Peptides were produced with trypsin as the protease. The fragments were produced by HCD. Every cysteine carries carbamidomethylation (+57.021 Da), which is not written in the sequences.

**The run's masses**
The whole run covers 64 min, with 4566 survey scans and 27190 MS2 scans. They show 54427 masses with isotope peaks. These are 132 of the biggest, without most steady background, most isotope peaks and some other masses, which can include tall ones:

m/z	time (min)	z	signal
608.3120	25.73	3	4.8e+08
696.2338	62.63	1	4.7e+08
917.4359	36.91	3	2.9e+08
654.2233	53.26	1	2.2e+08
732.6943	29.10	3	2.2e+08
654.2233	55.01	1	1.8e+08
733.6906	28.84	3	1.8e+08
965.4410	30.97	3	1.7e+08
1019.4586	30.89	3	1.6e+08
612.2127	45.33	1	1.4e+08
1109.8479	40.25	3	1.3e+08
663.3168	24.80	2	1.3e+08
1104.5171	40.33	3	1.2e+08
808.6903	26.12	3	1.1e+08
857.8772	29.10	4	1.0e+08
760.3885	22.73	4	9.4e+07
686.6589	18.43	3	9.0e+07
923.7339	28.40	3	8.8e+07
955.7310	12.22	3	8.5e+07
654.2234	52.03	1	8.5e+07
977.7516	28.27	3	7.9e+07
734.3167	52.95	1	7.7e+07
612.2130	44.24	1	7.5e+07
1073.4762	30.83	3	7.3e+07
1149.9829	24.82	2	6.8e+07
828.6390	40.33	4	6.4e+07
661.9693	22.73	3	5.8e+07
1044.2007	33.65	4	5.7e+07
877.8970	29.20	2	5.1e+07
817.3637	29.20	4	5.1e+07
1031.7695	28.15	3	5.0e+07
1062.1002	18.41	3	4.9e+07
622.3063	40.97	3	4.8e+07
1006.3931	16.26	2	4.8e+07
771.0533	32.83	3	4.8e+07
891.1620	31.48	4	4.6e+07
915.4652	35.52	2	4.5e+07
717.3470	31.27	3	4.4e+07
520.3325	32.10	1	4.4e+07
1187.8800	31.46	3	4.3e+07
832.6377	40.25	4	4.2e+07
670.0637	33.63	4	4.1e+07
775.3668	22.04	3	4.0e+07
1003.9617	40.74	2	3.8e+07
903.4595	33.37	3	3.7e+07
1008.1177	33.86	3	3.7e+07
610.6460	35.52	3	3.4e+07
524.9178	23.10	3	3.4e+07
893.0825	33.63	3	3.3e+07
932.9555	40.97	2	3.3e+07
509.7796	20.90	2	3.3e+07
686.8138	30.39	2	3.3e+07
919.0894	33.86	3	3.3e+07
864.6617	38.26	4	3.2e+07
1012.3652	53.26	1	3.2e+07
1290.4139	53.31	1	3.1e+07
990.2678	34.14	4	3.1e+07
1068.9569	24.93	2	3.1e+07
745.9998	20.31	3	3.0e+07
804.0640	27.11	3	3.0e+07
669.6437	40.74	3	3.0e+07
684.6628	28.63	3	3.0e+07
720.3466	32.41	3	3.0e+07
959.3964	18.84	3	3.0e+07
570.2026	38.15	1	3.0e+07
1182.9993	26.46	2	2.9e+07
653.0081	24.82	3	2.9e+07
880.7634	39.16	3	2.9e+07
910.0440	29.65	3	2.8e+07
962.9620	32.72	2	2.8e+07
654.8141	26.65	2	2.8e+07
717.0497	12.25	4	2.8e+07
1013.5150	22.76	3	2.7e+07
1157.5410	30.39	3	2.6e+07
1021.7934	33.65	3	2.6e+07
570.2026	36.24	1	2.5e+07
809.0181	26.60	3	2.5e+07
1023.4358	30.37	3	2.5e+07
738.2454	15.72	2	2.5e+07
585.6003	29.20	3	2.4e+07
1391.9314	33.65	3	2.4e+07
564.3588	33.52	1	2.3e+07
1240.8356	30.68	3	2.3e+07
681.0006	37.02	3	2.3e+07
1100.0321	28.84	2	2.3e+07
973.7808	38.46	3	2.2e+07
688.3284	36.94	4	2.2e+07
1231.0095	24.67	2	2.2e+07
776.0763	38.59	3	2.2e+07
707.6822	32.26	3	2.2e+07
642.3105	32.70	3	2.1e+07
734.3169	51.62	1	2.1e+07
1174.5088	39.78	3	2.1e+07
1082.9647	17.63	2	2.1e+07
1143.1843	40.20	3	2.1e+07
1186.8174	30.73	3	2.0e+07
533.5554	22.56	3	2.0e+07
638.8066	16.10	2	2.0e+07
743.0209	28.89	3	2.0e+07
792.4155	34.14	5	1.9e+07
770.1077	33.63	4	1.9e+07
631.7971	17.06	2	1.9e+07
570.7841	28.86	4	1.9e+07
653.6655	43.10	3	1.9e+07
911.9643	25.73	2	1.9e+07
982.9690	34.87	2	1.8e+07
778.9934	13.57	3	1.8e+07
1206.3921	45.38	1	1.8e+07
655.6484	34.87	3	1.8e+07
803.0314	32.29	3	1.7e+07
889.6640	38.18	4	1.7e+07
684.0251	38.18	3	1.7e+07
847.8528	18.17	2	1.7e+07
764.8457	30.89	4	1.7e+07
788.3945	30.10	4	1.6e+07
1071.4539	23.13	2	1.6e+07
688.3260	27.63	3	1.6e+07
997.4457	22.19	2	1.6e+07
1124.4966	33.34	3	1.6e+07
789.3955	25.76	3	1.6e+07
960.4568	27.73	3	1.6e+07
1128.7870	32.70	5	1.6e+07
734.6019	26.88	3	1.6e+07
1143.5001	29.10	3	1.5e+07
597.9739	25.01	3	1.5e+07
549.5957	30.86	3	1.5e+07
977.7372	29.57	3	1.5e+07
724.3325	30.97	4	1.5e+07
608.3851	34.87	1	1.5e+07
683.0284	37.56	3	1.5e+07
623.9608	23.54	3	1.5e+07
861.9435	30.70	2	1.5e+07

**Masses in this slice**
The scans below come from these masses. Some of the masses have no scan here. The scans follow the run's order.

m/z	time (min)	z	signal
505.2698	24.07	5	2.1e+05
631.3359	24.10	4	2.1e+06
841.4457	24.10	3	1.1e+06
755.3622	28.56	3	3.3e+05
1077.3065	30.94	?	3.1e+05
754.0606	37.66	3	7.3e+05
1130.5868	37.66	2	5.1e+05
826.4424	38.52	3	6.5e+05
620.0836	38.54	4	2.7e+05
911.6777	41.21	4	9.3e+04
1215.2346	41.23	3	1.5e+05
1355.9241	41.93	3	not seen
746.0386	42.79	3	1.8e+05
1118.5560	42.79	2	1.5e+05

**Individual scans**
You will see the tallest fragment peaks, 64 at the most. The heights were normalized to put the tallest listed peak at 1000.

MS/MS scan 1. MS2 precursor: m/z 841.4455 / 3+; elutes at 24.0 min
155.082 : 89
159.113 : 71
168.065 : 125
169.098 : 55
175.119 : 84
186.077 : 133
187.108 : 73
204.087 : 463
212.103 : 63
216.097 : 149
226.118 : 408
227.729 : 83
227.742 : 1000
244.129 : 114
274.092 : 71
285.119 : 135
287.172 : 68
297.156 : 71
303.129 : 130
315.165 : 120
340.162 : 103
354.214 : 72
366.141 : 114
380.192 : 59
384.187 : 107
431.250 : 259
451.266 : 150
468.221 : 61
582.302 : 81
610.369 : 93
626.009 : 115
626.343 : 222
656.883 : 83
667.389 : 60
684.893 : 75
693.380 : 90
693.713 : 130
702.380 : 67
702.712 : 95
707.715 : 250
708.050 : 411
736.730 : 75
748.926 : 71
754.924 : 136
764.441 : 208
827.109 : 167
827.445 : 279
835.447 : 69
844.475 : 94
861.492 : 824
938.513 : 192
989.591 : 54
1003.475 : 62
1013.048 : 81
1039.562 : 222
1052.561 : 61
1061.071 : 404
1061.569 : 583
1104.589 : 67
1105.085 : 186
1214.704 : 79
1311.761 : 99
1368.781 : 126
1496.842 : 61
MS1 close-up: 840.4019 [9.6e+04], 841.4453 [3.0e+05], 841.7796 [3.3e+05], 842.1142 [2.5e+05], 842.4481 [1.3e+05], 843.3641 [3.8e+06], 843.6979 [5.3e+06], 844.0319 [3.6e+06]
Proposed sequence: VSGASPGGQQR[+0.9840]QGPPQKPPGPAGPIR
Posterior probability: 99%
Other possibilities: -
Marked peaks: 159.11 (a(2)+), 169.10 (b(2)-H2O+), 175.12 (y(1)+), 187.11 (b(2)+), 212.10 (PGG internal), 216.10 (SGA internal), 226.12 (b(3)-H2O+), 244.13 (b(3)+), 287.17 (a(4)+), 297.16 (b(4)-H2O+), 303.13 (SGAS internal), 315.17 (b(4)+), 340.16 (PGGQ internal), 354.21 (PQK internal), 380.19 (QGPP internal), 384.19 (b(5)-H2O+), 431.25 (y(9)++), 451.27 (PPQK internal), 468.22 (PGGQQ internal), 610.37 (y(6)+), 667.39 (y(7)+), 684.89 (y(14)++), 748.93 (y(15)++), 764.44 (y(8)+), 835.45 (prec-H2O+++), 844.48 (y(9)-NH3+), 861.49 (y(9)+), 989.59 (y(10)+), 1052.56 (y(21)-NH3++), 1061.07 (y(21)++), 1061.57 (y(21)++ 13C), 1104.59 (y(22)++), 1214.70 (y(12)+), 1311.76 (y(13)+), 1368.78 (y(14)+), 1496.84 (y(15)+)

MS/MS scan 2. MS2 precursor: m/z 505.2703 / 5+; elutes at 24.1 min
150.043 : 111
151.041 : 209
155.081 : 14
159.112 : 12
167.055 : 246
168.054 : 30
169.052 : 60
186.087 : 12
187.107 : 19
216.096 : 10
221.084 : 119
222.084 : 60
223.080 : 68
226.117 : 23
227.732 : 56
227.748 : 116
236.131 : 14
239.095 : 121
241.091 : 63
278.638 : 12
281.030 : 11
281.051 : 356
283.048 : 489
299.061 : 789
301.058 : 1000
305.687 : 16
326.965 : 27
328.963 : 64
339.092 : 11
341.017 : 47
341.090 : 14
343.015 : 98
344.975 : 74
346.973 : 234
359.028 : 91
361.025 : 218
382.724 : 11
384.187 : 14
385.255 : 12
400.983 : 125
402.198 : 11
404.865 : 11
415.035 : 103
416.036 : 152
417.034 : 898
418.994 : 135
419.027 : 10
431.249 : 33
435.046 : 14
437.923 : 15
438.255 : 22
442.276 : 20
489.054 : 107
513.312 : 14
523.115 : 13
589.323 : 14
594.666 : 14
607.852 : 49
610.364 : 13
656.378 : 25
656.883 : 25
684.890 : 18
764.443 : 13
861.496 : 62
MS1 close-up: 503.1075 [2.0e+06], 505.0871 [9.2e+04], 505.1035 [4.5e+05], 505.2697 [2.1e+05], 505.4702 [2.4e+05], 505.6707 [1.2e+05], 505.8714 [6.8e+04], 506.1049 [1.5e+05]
Proposed sequence: VSGASPGGQQRQ[+0.9840]GPPQKPPGPAGPIR
Posterior probability: 35%
Other possibilities: VSGASPGGQ[+0.9840]QRQGPPQKPPGPAGPIR 25%; VSGASPGGQQ[+0.9840]RQGPPQKPPGPAGPIR 25%
Marked peaks (first sequence): 159.11 (a(2)+), 187.11 (b(2)+), 226.12 (b(3)-H2O+), 305.69 (y(6)++), 382.72 (y(8)++), 384.19 (b(5)-H2O+), 385.26 (y(3)+), 402.20 (b(5)+), 431.25 (y(9)++), 437.92 (y(13)+++), 438.26 (y(13)+++ 13C), 442.28 (y(4)+), 513.31 (y(5)+), 594.67 (y(17)+++), 607.85 (y(12)++), 610.36 (y(6)+), 656.38 (y(13)++), 656.88 (y(13)++ 13C), 684.89 (y(14)++), 764.44 (y(8)+), 861.50 (y(9)+)

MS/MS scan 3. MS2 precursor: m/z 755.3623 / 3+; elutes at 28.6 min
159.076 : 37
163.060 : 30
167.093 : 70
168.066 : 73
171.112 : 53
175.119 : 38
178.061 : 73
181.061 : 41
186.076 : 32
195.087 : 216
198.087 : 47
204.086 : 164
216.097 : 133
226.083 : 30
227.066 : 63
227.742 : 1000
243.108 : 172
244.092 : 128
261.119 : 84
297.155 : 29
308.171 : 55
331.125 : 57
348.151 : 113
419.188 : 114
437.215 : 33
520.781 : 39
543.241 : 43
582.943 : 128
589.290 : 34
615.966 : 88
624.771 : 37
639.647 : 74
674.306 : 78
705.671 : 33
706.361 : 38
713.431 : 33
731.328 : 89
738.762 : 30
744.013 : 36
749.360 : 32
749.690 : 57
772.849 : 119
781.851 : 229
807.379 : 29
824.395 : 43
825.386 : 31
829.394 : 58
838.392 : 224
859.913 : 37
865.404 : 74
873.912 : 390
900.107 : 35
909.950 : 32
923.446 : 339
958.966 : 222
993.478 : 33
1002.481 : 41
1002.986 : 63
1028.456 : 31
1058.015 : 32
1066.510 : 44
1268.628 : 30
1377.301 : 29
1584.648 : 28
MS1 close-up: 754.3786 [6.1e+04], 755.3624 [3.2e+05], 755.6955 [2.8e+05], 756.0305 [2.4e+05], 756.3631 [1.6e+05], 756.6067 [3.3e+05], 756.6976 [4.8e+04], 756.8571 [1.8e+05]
Proposed sequence: GHLENEGGPHGYVNTLAVASQN
Posterior probability: 99%
Other possibilities: -
Marked peaks: 159.08 (AS internal), 167.09 (a(2)+), 171.11 (AV internal), 195.09 (b(2)+), 198.09 (NT-H2O internal), 216.10 (NT internal), 243.11 (y(2)-H2O+), 244.09 (y(2)-NH3+), 261.12 (y(2)+), 308.17 (b(3)+), 331.13 (y(3)-NH3+), 348.15 (y(3)+), 419.19 (y(4)+), 437.22 (b(4)+), 543.24 (b(11)++), 589.29 (y(6)+), 624.77 (b(12)++), 674.31 (b(13)++), 731.33 (b(14)++), 749.36 (prec-H2O+++), 749.69 (prec-NH3+++), 772.85 (b(15)-H2O++), 781.85 (b(15)++), 829.39 (b(16)-H2O++), 838.39 (b(16)++), 865.40 (b(17)-NH3++), 873.91 (b(17)++), 923.45 (b(18)++), 958.97 (b(19)++), 993.48 (b(20)-H2O++), 1002.48 (b(20)++), 1002.99 (b(20)++ 13C), 1028.46 (b(10)+), 1066.51 (b(21)++)

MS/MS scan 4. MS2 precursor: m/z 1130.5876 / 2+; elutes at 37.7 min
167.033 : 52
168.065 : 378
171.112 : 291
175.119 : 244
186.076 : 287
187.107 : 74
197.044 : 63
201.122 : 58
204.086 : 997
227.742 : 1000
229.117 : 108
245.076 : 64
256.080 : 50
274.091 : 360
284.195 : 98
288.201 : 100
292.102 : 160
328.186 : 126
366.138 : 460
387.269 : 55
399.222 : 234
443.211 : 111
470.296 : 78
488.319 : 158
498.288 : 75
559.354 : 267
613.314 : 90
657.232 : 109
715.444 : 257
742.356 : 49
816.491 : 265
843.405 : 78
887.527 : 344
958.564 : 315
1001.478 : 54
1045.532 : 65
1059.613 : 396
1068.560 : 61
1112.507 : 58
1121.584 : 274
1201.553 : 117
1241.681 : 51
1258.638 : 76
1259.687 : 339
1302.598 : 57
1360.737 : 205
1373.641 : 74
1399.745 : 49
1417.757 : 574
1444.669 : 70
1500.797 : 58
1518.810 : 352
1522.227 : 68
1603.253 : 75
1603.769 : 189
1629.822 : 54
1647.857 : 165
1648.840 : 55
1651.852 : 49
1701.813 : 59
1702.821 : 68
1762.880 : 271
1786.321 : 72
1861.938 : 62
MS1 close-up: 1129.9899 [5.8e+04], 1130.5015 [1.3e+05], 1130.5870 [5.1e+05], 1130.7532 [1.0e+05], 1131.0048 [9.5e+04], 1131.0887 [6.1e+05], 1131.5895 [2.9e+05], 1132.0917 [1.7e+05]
Proposed sequence: AVLDVDETGTEATAATGVATVIR
Posterior probability: 99%
Other possibilities: -
Marked peaks: 171.11 (b(2)+), 175.12 (y(1)+), 201.12 (TV internal), 229.12 (LD internal), 245.08 (DE internal), 284.20 (b(3)+), 288.20 (y(2)+), 328.19 (VLD internal), 387.27 (y(3)+), 399.22 (b(4)+), 443.21 (LDVD internal), 470.30 (a(5)+), 488.32 (y(4)+), 498.29 (b(5)+), 559.35 (y(5)+), 613.31 (b(6)+), 715.44 (y(7)+), 742.36 (b(7)+), 816.49 (y(8)+), 843.41 (b(8)+), 887.53 (y(9)+), 958.56 (y(10)+), 1001.48 (b(10)+), 1045.53 (y(21)++), 1059.61 (y(11)+), 1112.51 (b(11)-H2O+), 1121.58 (prec-H2O++), 1201.55 (b(12)+), 1241.68 (y(13)-H2O+), 1259.69 (y(13)+), 1302.60 (b(13)+), 1360.74 (y(14)+), 1373.64 (b(14)+), 1399.75 (y(15)-H2O+), 1417.76 (y(15)+), 1444.67 (b(15)+), 1500.80 (y(16)-H2O+), 1518.81 (y(16)+), 1629.82 (y(17)-H2O+), 1647.86 (y(17)+), 1701.81 (b(18)+), 1702.82 (b(18)+ 13C), 1762.88 (y(18)+), 1861.94 (y(19)+)

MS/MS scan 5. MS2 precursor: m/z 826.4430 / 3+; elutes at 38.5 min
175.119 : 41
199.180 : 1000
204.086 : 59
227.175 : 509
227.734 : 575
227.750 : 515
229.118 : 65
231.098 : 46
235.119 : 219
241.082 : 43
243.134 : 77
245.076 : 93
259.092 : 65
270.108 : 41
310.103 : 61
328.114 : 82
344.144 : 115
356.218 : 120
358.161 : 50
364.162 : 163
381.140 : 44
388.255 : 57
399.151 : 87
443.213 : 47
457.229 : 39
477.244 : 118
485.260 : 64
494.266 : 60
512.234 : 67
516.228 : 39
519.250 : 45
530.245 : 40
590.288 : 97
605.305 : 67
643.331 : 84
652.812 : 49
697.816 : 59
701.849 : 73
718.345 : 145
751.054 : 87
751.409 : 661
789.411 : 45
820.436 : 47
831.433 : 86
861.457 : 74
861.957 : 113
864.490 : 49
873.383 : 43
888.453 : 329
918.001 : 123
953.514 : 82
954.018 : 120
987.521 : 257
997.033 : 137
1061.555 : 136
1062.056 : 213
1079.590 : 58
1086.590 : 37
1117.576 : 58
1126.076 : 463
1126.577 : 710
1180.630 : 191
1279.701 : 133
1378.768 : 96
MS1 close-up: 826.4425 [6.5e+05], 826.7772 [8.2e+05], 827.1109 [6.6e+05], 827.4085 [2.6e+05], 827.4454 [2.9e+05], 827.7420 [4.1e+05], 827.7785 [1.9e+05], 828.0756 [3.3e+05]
Proposed sequence: LIEESAIDEVVVTNTIPHEIQK
Posterior probability: 99%
Other possibilities: -
Marked peaks: 199.18 (a(2)+), 227.18 (b(2)+), 229.12 (ID internal), 231.10 (EE-CO internal), 235.12 (PH internal), 241.08 (EE-H2O internal), 243.13 (IE internal), 245.08 (DE internal), 259.09 (EE internal), 344.14 (DEV internal), 356.22 (b(3)+), 358.16 (IDE internal), 364.16 (PHE internal), 388.26 (y(3)+), 443.21 (DEVV internal), 457.23 (IDEV internal), 477.24 (IPHE internal), 485.26 (b(4)+), 605.31 (PHEIQ internal), 643.33 (b(6)+), 751.05 (y(20)+++), 751.41 (y(6)+), 820.44 (prec-H2O+++), 861.46 (y(15)++), 861.96 (y(15)++ 13C), 864.49 (y(7)+), 918.00 (y(16)++), 953.51 (y(17)++), 954.02 (y(17)++ 13C), 997.03 (y(18)++), 1061.56 (y(19)++), 1062.06 (y(19)++ 13C), 1079.59 (y(9)+), 1126.08 (y(20)++), 1126.58 (y(20)++ 13C), 1180.63 (y(10)+), 1279.70 (y(11)+), 1378.77 (y(12)+)
Probably mixed in: LLGDASVSFTENCVVGIQANTER, charge 3, m/z 827.41; its peaks: 175.12 (y(1)+), 519.25 (y(4)+), 590.29 (y(5)+), 718.35 (y(6)+), 831.43 (y(7)+), 888.45 (y(8)+), 987.52 (y(9)+), 1086.59 (y(10)+)

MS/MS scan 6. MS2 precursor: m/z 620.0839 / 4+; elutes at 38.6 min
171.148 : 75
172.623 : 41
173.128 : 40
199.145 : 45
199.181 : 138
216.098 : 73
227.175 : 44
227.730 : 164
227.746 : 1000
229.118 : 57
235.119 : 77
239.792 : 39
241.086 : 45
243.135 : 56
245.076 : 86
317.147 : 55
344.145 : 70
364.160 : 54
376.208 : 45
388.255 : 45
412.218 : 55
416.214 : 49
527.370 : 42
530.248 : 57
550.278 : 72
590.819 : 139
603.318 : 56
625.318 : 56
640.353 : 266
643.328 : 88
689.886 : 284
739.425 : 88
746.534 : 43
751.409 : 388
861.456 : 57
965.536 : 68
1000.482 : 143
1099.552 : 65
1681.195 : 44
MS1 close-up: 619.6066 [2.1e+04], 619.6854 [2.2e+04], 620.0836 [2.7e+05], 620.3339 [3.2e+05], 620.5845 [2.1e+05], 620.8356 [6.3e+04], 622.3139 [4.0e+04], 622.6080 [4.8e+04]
Same neutral mass as scan 5, in a different charge state and at about the same time. Recurring here: scan 5's b(2)+, b(6)+, y(3)+, y(6)+ and y(15)++.
Proposed sequence: LIEESAIDEVVVTNTIPHEIQK
Posterior probability: 90%
Other possibilities: -
Marked peaks: 171.15 (VV-CO internal), 199.15 (VV internal), 199.18 (a(2)+), 216.10 (TN internal), 227.18 (b(2)+), 229.12 (ID internal), 235.12 (PH internal), 243.14 (IE internal), 245.08 (DE internal), 317.15 (TNT internal), 344.15 (DEV internal), 364.16 (PHE internal), 376.21 (y(6)++), 388.26 (y(3)+), 416.21 (VTNT internal), 590.82 (y(10)++), 625.32 (b(6)-H2O+), 640.35 (y(11)++), 643.33 (b(6)+), 689.89 (y(12)++), 739.43 (y(13)++), 751.41 (y(6)+), 861.46 (y(15)++), 965.54 (y(8)+), 1000.48 (b(9)+), 1099.55 (b(10)+)

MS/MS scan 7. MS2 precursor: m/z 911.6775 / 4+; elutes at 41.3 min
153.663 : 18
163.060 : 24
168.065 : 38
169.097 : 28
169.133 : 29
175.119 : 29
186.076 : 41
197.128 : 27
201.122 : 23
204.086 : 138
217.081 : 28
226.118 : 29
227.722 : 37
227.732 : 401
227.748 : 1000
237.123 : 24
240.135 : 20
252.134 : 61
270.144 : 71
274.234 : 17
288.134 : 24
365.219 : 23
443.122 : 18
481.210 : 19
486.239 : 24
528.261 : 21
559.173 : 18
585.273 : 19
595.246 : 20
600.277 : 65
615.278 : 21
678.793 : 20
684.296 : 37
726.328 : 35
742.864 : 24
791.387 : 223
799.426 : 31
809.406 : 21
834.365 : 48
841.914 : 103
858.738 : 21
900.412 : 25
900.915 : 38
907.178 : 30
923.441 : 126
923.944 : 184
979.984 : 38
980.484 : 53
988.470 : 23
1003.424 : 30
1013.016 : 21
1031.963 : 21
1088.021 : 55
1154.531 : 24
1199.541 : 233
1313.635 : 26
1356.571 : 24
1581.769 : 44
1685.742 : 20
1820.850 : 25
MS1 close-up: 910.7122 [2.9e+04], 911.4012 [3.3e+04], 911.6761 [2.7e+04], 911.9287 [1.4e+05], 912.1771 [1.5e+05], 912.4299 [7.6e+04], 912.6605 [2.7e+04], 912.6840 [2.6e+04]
Proposed sequence: ASFSYGALENNDSISEIYTPATLPVMQEEHSSR
Posterior probability: 90%
Other possibilities: -
Marked peaks: 175.12 (y(1)+), 252.13 (TPA-H2O internal), 270.14 (TPA internal), 288.13 (b(3)-H2O+), 486.24 (y(4)+), 585.27 (PVMQE internal), 595.25 (b(6)-H2O+), 600.28 (y(10)++), 615.28 (y(5)+), 684.30 (b(7)+), 742.86 (y(13)++), 791.39 (y(14)++), 841.91 (y(15)++), 907.18 (prec-H2O++++), 923.44 (y(16)++), 923.94 (y(16)++ 13C), 979.98 (y(17)++), 980.48 (y(17)++ 13C), 1003.42 (y(8)+), 1088.02 (y(19)++), 1199.54 (y(10)+), 1356.57 (b(13)+), 1581.77 (y(14)+), 1685.74 (b(16)+)

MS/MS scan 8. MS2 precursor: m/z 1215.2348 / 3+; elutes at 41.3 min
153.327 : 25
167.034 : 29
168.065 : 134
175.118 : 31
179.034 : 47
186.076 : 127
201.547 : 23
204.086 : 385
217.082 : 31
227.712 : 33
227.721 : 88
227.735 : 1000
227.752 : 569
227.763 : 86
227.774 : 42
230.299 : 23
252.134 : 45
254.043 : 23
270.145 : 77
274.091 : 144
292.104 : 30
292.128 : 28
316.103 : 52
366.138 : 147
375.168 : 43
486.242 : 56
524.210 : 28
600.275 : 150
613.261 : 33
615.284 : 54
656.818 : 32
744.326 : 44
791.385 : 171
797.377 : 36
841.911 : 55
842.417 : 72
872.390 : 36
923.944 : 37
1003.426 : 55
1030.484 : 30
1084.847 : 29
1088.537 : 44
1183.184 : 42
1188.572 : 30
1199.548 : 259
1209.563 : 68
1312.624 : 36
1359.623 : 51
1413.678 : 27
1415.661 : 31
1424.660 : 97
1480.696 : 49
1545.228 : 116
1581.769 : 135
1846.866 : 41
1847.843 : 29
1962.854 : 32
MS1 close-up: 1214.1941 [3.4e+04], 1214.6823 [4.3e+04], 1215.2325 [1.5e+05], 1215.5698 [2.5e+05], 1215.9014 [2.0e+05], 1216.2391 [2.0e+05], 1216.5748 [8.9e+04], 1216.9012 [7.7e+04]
The same neutral mass as scan 7, at another charge and at about the same time. The peaks in common include that scan's y(4)+, y(5)+, y(8)+, y(10)+, y(10)++, y(14)+, y(14)++ and y(15)++.
Proposed sequence: ASFSYGALENNDSISEIYTPATLPVMQEEHSSR
Posterior probability: 90%
Other possibilities: -
Marked peaks: 175.12 (y(1)+), 252.13 (TPA-H2O internal), 270.15 (TPA internal), 292.13 (YGA internal), 375.17 (b(4)-H2O+), 486.24 (y(4)+), 524.21 (QEEH internal), 600.28 (y(10)++), 613.26 (b(6)+), 615.28 (y(5)+), 656.82 (y(11)++), 744.33 (y(6)+), 791.39 (y(14)++), 797.38 (b(8)+), 841.91 (y(15)++), 842.42 (y(15)++ 13C), 872.39 (y(7)+), 1003.43 (y(8)+), 1199.55 (y(10)+), 1209.56 (prec-NH3+++), 1312.62 (y(11)+), 1359.62 (y(24)++), 1413.68 (y(12)+), 1480.70 (y(26)++), 1581.77 (y(14)+)

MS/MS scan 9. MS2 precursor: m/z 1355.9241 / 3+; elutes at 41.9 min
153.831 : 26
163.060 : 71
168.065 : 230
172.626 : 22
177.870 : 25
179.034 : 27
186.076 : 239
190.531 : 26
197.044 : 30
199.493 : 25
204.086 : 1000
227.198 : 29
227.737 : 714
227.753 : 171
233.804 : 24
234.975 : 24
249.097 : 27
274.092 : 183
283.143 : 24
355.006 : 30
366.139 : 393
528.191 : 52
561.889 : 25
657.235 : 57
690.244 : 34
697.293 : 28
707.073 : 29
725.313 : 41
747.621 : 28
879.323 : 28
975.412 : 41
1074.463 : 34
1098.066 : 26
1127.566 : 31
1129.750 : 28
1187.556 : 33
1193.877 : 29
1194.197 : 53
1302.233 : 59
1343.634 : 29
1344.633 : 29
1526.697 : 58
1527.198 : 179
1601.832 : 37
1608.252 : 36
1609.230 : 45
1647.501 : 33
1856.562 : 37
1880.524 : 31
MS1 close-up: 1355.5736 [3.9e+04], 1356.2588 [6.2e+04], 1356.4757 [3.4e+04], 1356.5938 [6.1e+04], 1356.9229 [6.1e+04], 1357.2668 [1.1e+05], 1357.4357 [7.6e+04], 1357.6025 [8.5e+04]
Proposed sequence: EHYLSGVN[+1216.4229]ESGSVFGVIVSYSNFDDK
Posterior probability: 90%
Other possibilities: -
Marked peaks: 168.07 (oxonium HexNAc-2H2O), 186.08 (oxonium HexNAc-H2O), 204.09 (oxonium HexNAc), 249.10 (b(2)-H2O+), 366.14 (oxonium HexHexNAc), 528.19 (oxonium Hex2HexNAc), 725.31 (y(6)+), 975.41 (y(8)+), 1074.46 (y(9)+), 1187.56 (y(10)+), 1193.88 (Y4+++), 1343.63 (y(12)+), 1344.63 (y(12)+ 13C), 1526.70 (Y1++), 1527.20 (Y1++ 13C)

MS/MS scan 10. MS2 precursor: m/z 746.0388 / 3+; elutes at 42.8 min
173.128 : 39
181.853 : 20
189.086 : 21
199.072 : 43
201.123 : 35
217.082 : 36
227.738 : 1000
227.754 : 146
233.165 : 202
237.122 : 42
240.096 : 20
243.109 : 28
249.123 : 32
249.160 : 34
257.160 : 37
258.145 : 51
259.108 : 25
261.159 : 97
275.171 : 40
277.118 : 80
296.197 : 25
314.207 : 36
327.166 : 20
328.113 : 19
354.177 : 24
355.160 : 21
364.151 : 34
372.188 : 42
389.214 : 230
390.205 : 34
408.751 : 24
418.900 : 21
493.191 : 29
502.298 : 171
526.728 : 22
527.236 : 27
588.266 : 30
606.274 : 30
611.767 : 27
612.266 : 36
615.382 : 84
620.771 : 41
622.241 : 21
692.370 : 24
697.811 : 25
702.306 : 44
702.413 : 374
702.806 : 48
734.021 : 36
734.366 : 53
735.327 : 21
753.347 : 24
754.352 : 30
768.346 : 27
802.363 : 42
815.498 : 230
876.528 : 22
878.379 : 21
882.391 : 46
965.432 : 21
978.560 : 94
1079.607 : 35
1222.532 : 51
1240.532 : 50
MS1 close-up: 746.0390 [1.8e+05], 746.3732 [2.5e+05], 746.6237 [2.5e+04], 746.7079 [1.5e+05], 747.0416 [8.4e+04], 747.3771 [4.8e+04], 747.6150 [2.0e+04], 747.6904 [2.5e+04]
Proposed sequence: LFESEFETSSTYISILNQK
Posterior probability: 99%
Other possibilities: -
Marked peaks: 173.13 (IS-CO internal), 189.09 (TS internal), 199.07 (ES-H2O internal), 201.12 (IS internal), 217.08 (ES internal), 233.17 (a(2)+), 243.11 (NQ internal), 249.12 (FE-CO internal), 257.16 (y(2)-H2O+), 258.15 (y(2)-NH3+), 259.11 (FE-H2O internal), 261.16 (b(2)+), 275.17 (y(2)+), 277.12 (FE internal), 296.20 (ISI-H2O internal), 314.21 (ISI internal), 364.15 (FES internal), 372.19 (b(3)-H2O+), 389.21 (y(3)+), 390.21 (b(3)+), 493.19 (FESE internal), 502.30 (y(4)+), 588.27 (b(5)-H2O+), 606.27 (b(5)+), 615.38 (y(5)+), 702.41 (y(6)+), 735.33 (b(6)-H2O+), 753.35 (b(6)+), 815.50 (y(7)+), 882.39 (b(7)+), 965.43 (b(8)-H2O+), 978.56 (y(8)+), 1079.61 (y(9)+), 1240.53 (b(11)-H2O+)

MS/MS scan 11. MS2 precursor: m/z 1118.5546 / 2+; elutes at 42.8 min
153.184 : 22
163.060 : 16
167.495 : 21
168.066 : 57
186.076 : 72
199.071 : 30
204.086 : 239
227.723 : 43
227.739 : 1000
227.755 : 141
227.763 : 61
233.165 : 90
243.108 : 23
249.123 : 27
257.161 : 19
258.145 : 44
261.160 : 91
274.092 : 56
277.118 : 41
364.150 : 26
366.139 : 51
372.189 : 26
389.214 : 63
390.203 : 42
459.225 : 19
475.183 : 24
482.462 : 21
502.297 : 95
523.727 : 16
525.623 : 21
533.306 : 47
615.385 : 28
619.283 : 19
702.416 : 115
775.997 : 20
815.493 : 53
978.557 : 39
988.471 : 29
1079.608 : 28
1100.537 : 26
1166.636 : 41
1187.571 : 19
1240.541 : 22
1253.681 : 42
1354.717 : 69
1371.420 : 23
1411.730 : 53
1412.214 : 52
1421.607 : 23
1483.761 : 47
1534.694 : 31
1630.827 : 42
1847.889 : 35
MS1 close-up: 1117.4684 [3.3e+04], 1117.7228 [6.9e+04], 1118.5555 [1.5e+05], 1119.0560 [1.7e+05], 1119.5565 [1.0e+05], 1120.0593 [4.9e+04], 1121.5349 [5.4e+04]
Same neutral mass as scan 10, at another charge and at about the same time. Shared peaks include scan 10's b(3)+, y(3)+, y(4)+, y(5)+, y(6)+, y(7)+, y(8)+ and y(9)+.
Proposed sequence: LFESEFETSSTYISILNQK
Posterior probability: 99%
Other possibilities: -
Marked peaks: 233.17 (a(2)+), 257.16 (y(2)-H2O+), 258.15 (y(2)-NH3+), 261.16 (b(2)+), 364.15 (FES internal), 372.19 (b(3)-H2O+), 389.21 (y(3)+), 390.20 (b(3)+), 459.23 (b(4)-H2O+), 502.30 (y(4)+), 615.39 (y(5)+), 702.42 (y(6)+), 815.49 (y(7)+), 978.56 (y(8)+), 988.47 (y(17)++), 1079.61 (y(9)+), 1166.64 (y(10)+), 1240.54 (b(11)-H2O+), 1253.68 (y(11)+), 1354.72 (y(12)+), 1421.61 (b(12)+), 1483.76 (y(13)+), 1534.69 (b(13)+), 1630.83 (y(14)+), 1847.89 (b(16)+)

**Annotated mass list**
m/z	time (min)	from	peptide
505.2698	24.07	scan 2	VSGASPGGQQRQ[+0.9840]GPPQKPPGPAGPIR (uncertain)
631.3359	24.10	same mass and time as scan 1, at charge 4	VSGASPGGQQR[+0.9840]QGPPQKPPGPAGPIR
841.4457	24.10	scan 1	VSGASPGGQQR[+0.9840]QGPPQKPPGPAGPIR
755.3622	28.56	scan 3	GHLENEGGPHGYVNTLAVASQN
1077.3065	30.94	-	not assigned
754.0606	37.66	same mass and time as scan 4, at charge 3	AVLDVDETGTEATAATGVATVIR
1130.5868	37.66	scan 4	AVLDVDETGTEATAATGVATVIR
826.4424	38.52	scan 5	LIEESAIDEVVVTNTIPHEIQK
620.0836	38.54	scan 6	LIEESAIDEVVVTNTIPHEIQK
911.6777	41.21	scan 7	ASFSYGALENNDSISEIYTPATLPVMQEEHSSR
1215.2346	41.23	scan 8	ASFSYGALENNDSISEIYTPATLPVMQEEHSSR
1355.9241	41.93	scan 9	EHYLSGVN[+1216.4229]ESGSVFGVIVSYSNFDDK
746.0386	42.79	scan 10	LFESEFETSSTYISILNQK
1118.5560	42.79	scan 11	LFESEFETSSTYISILNQK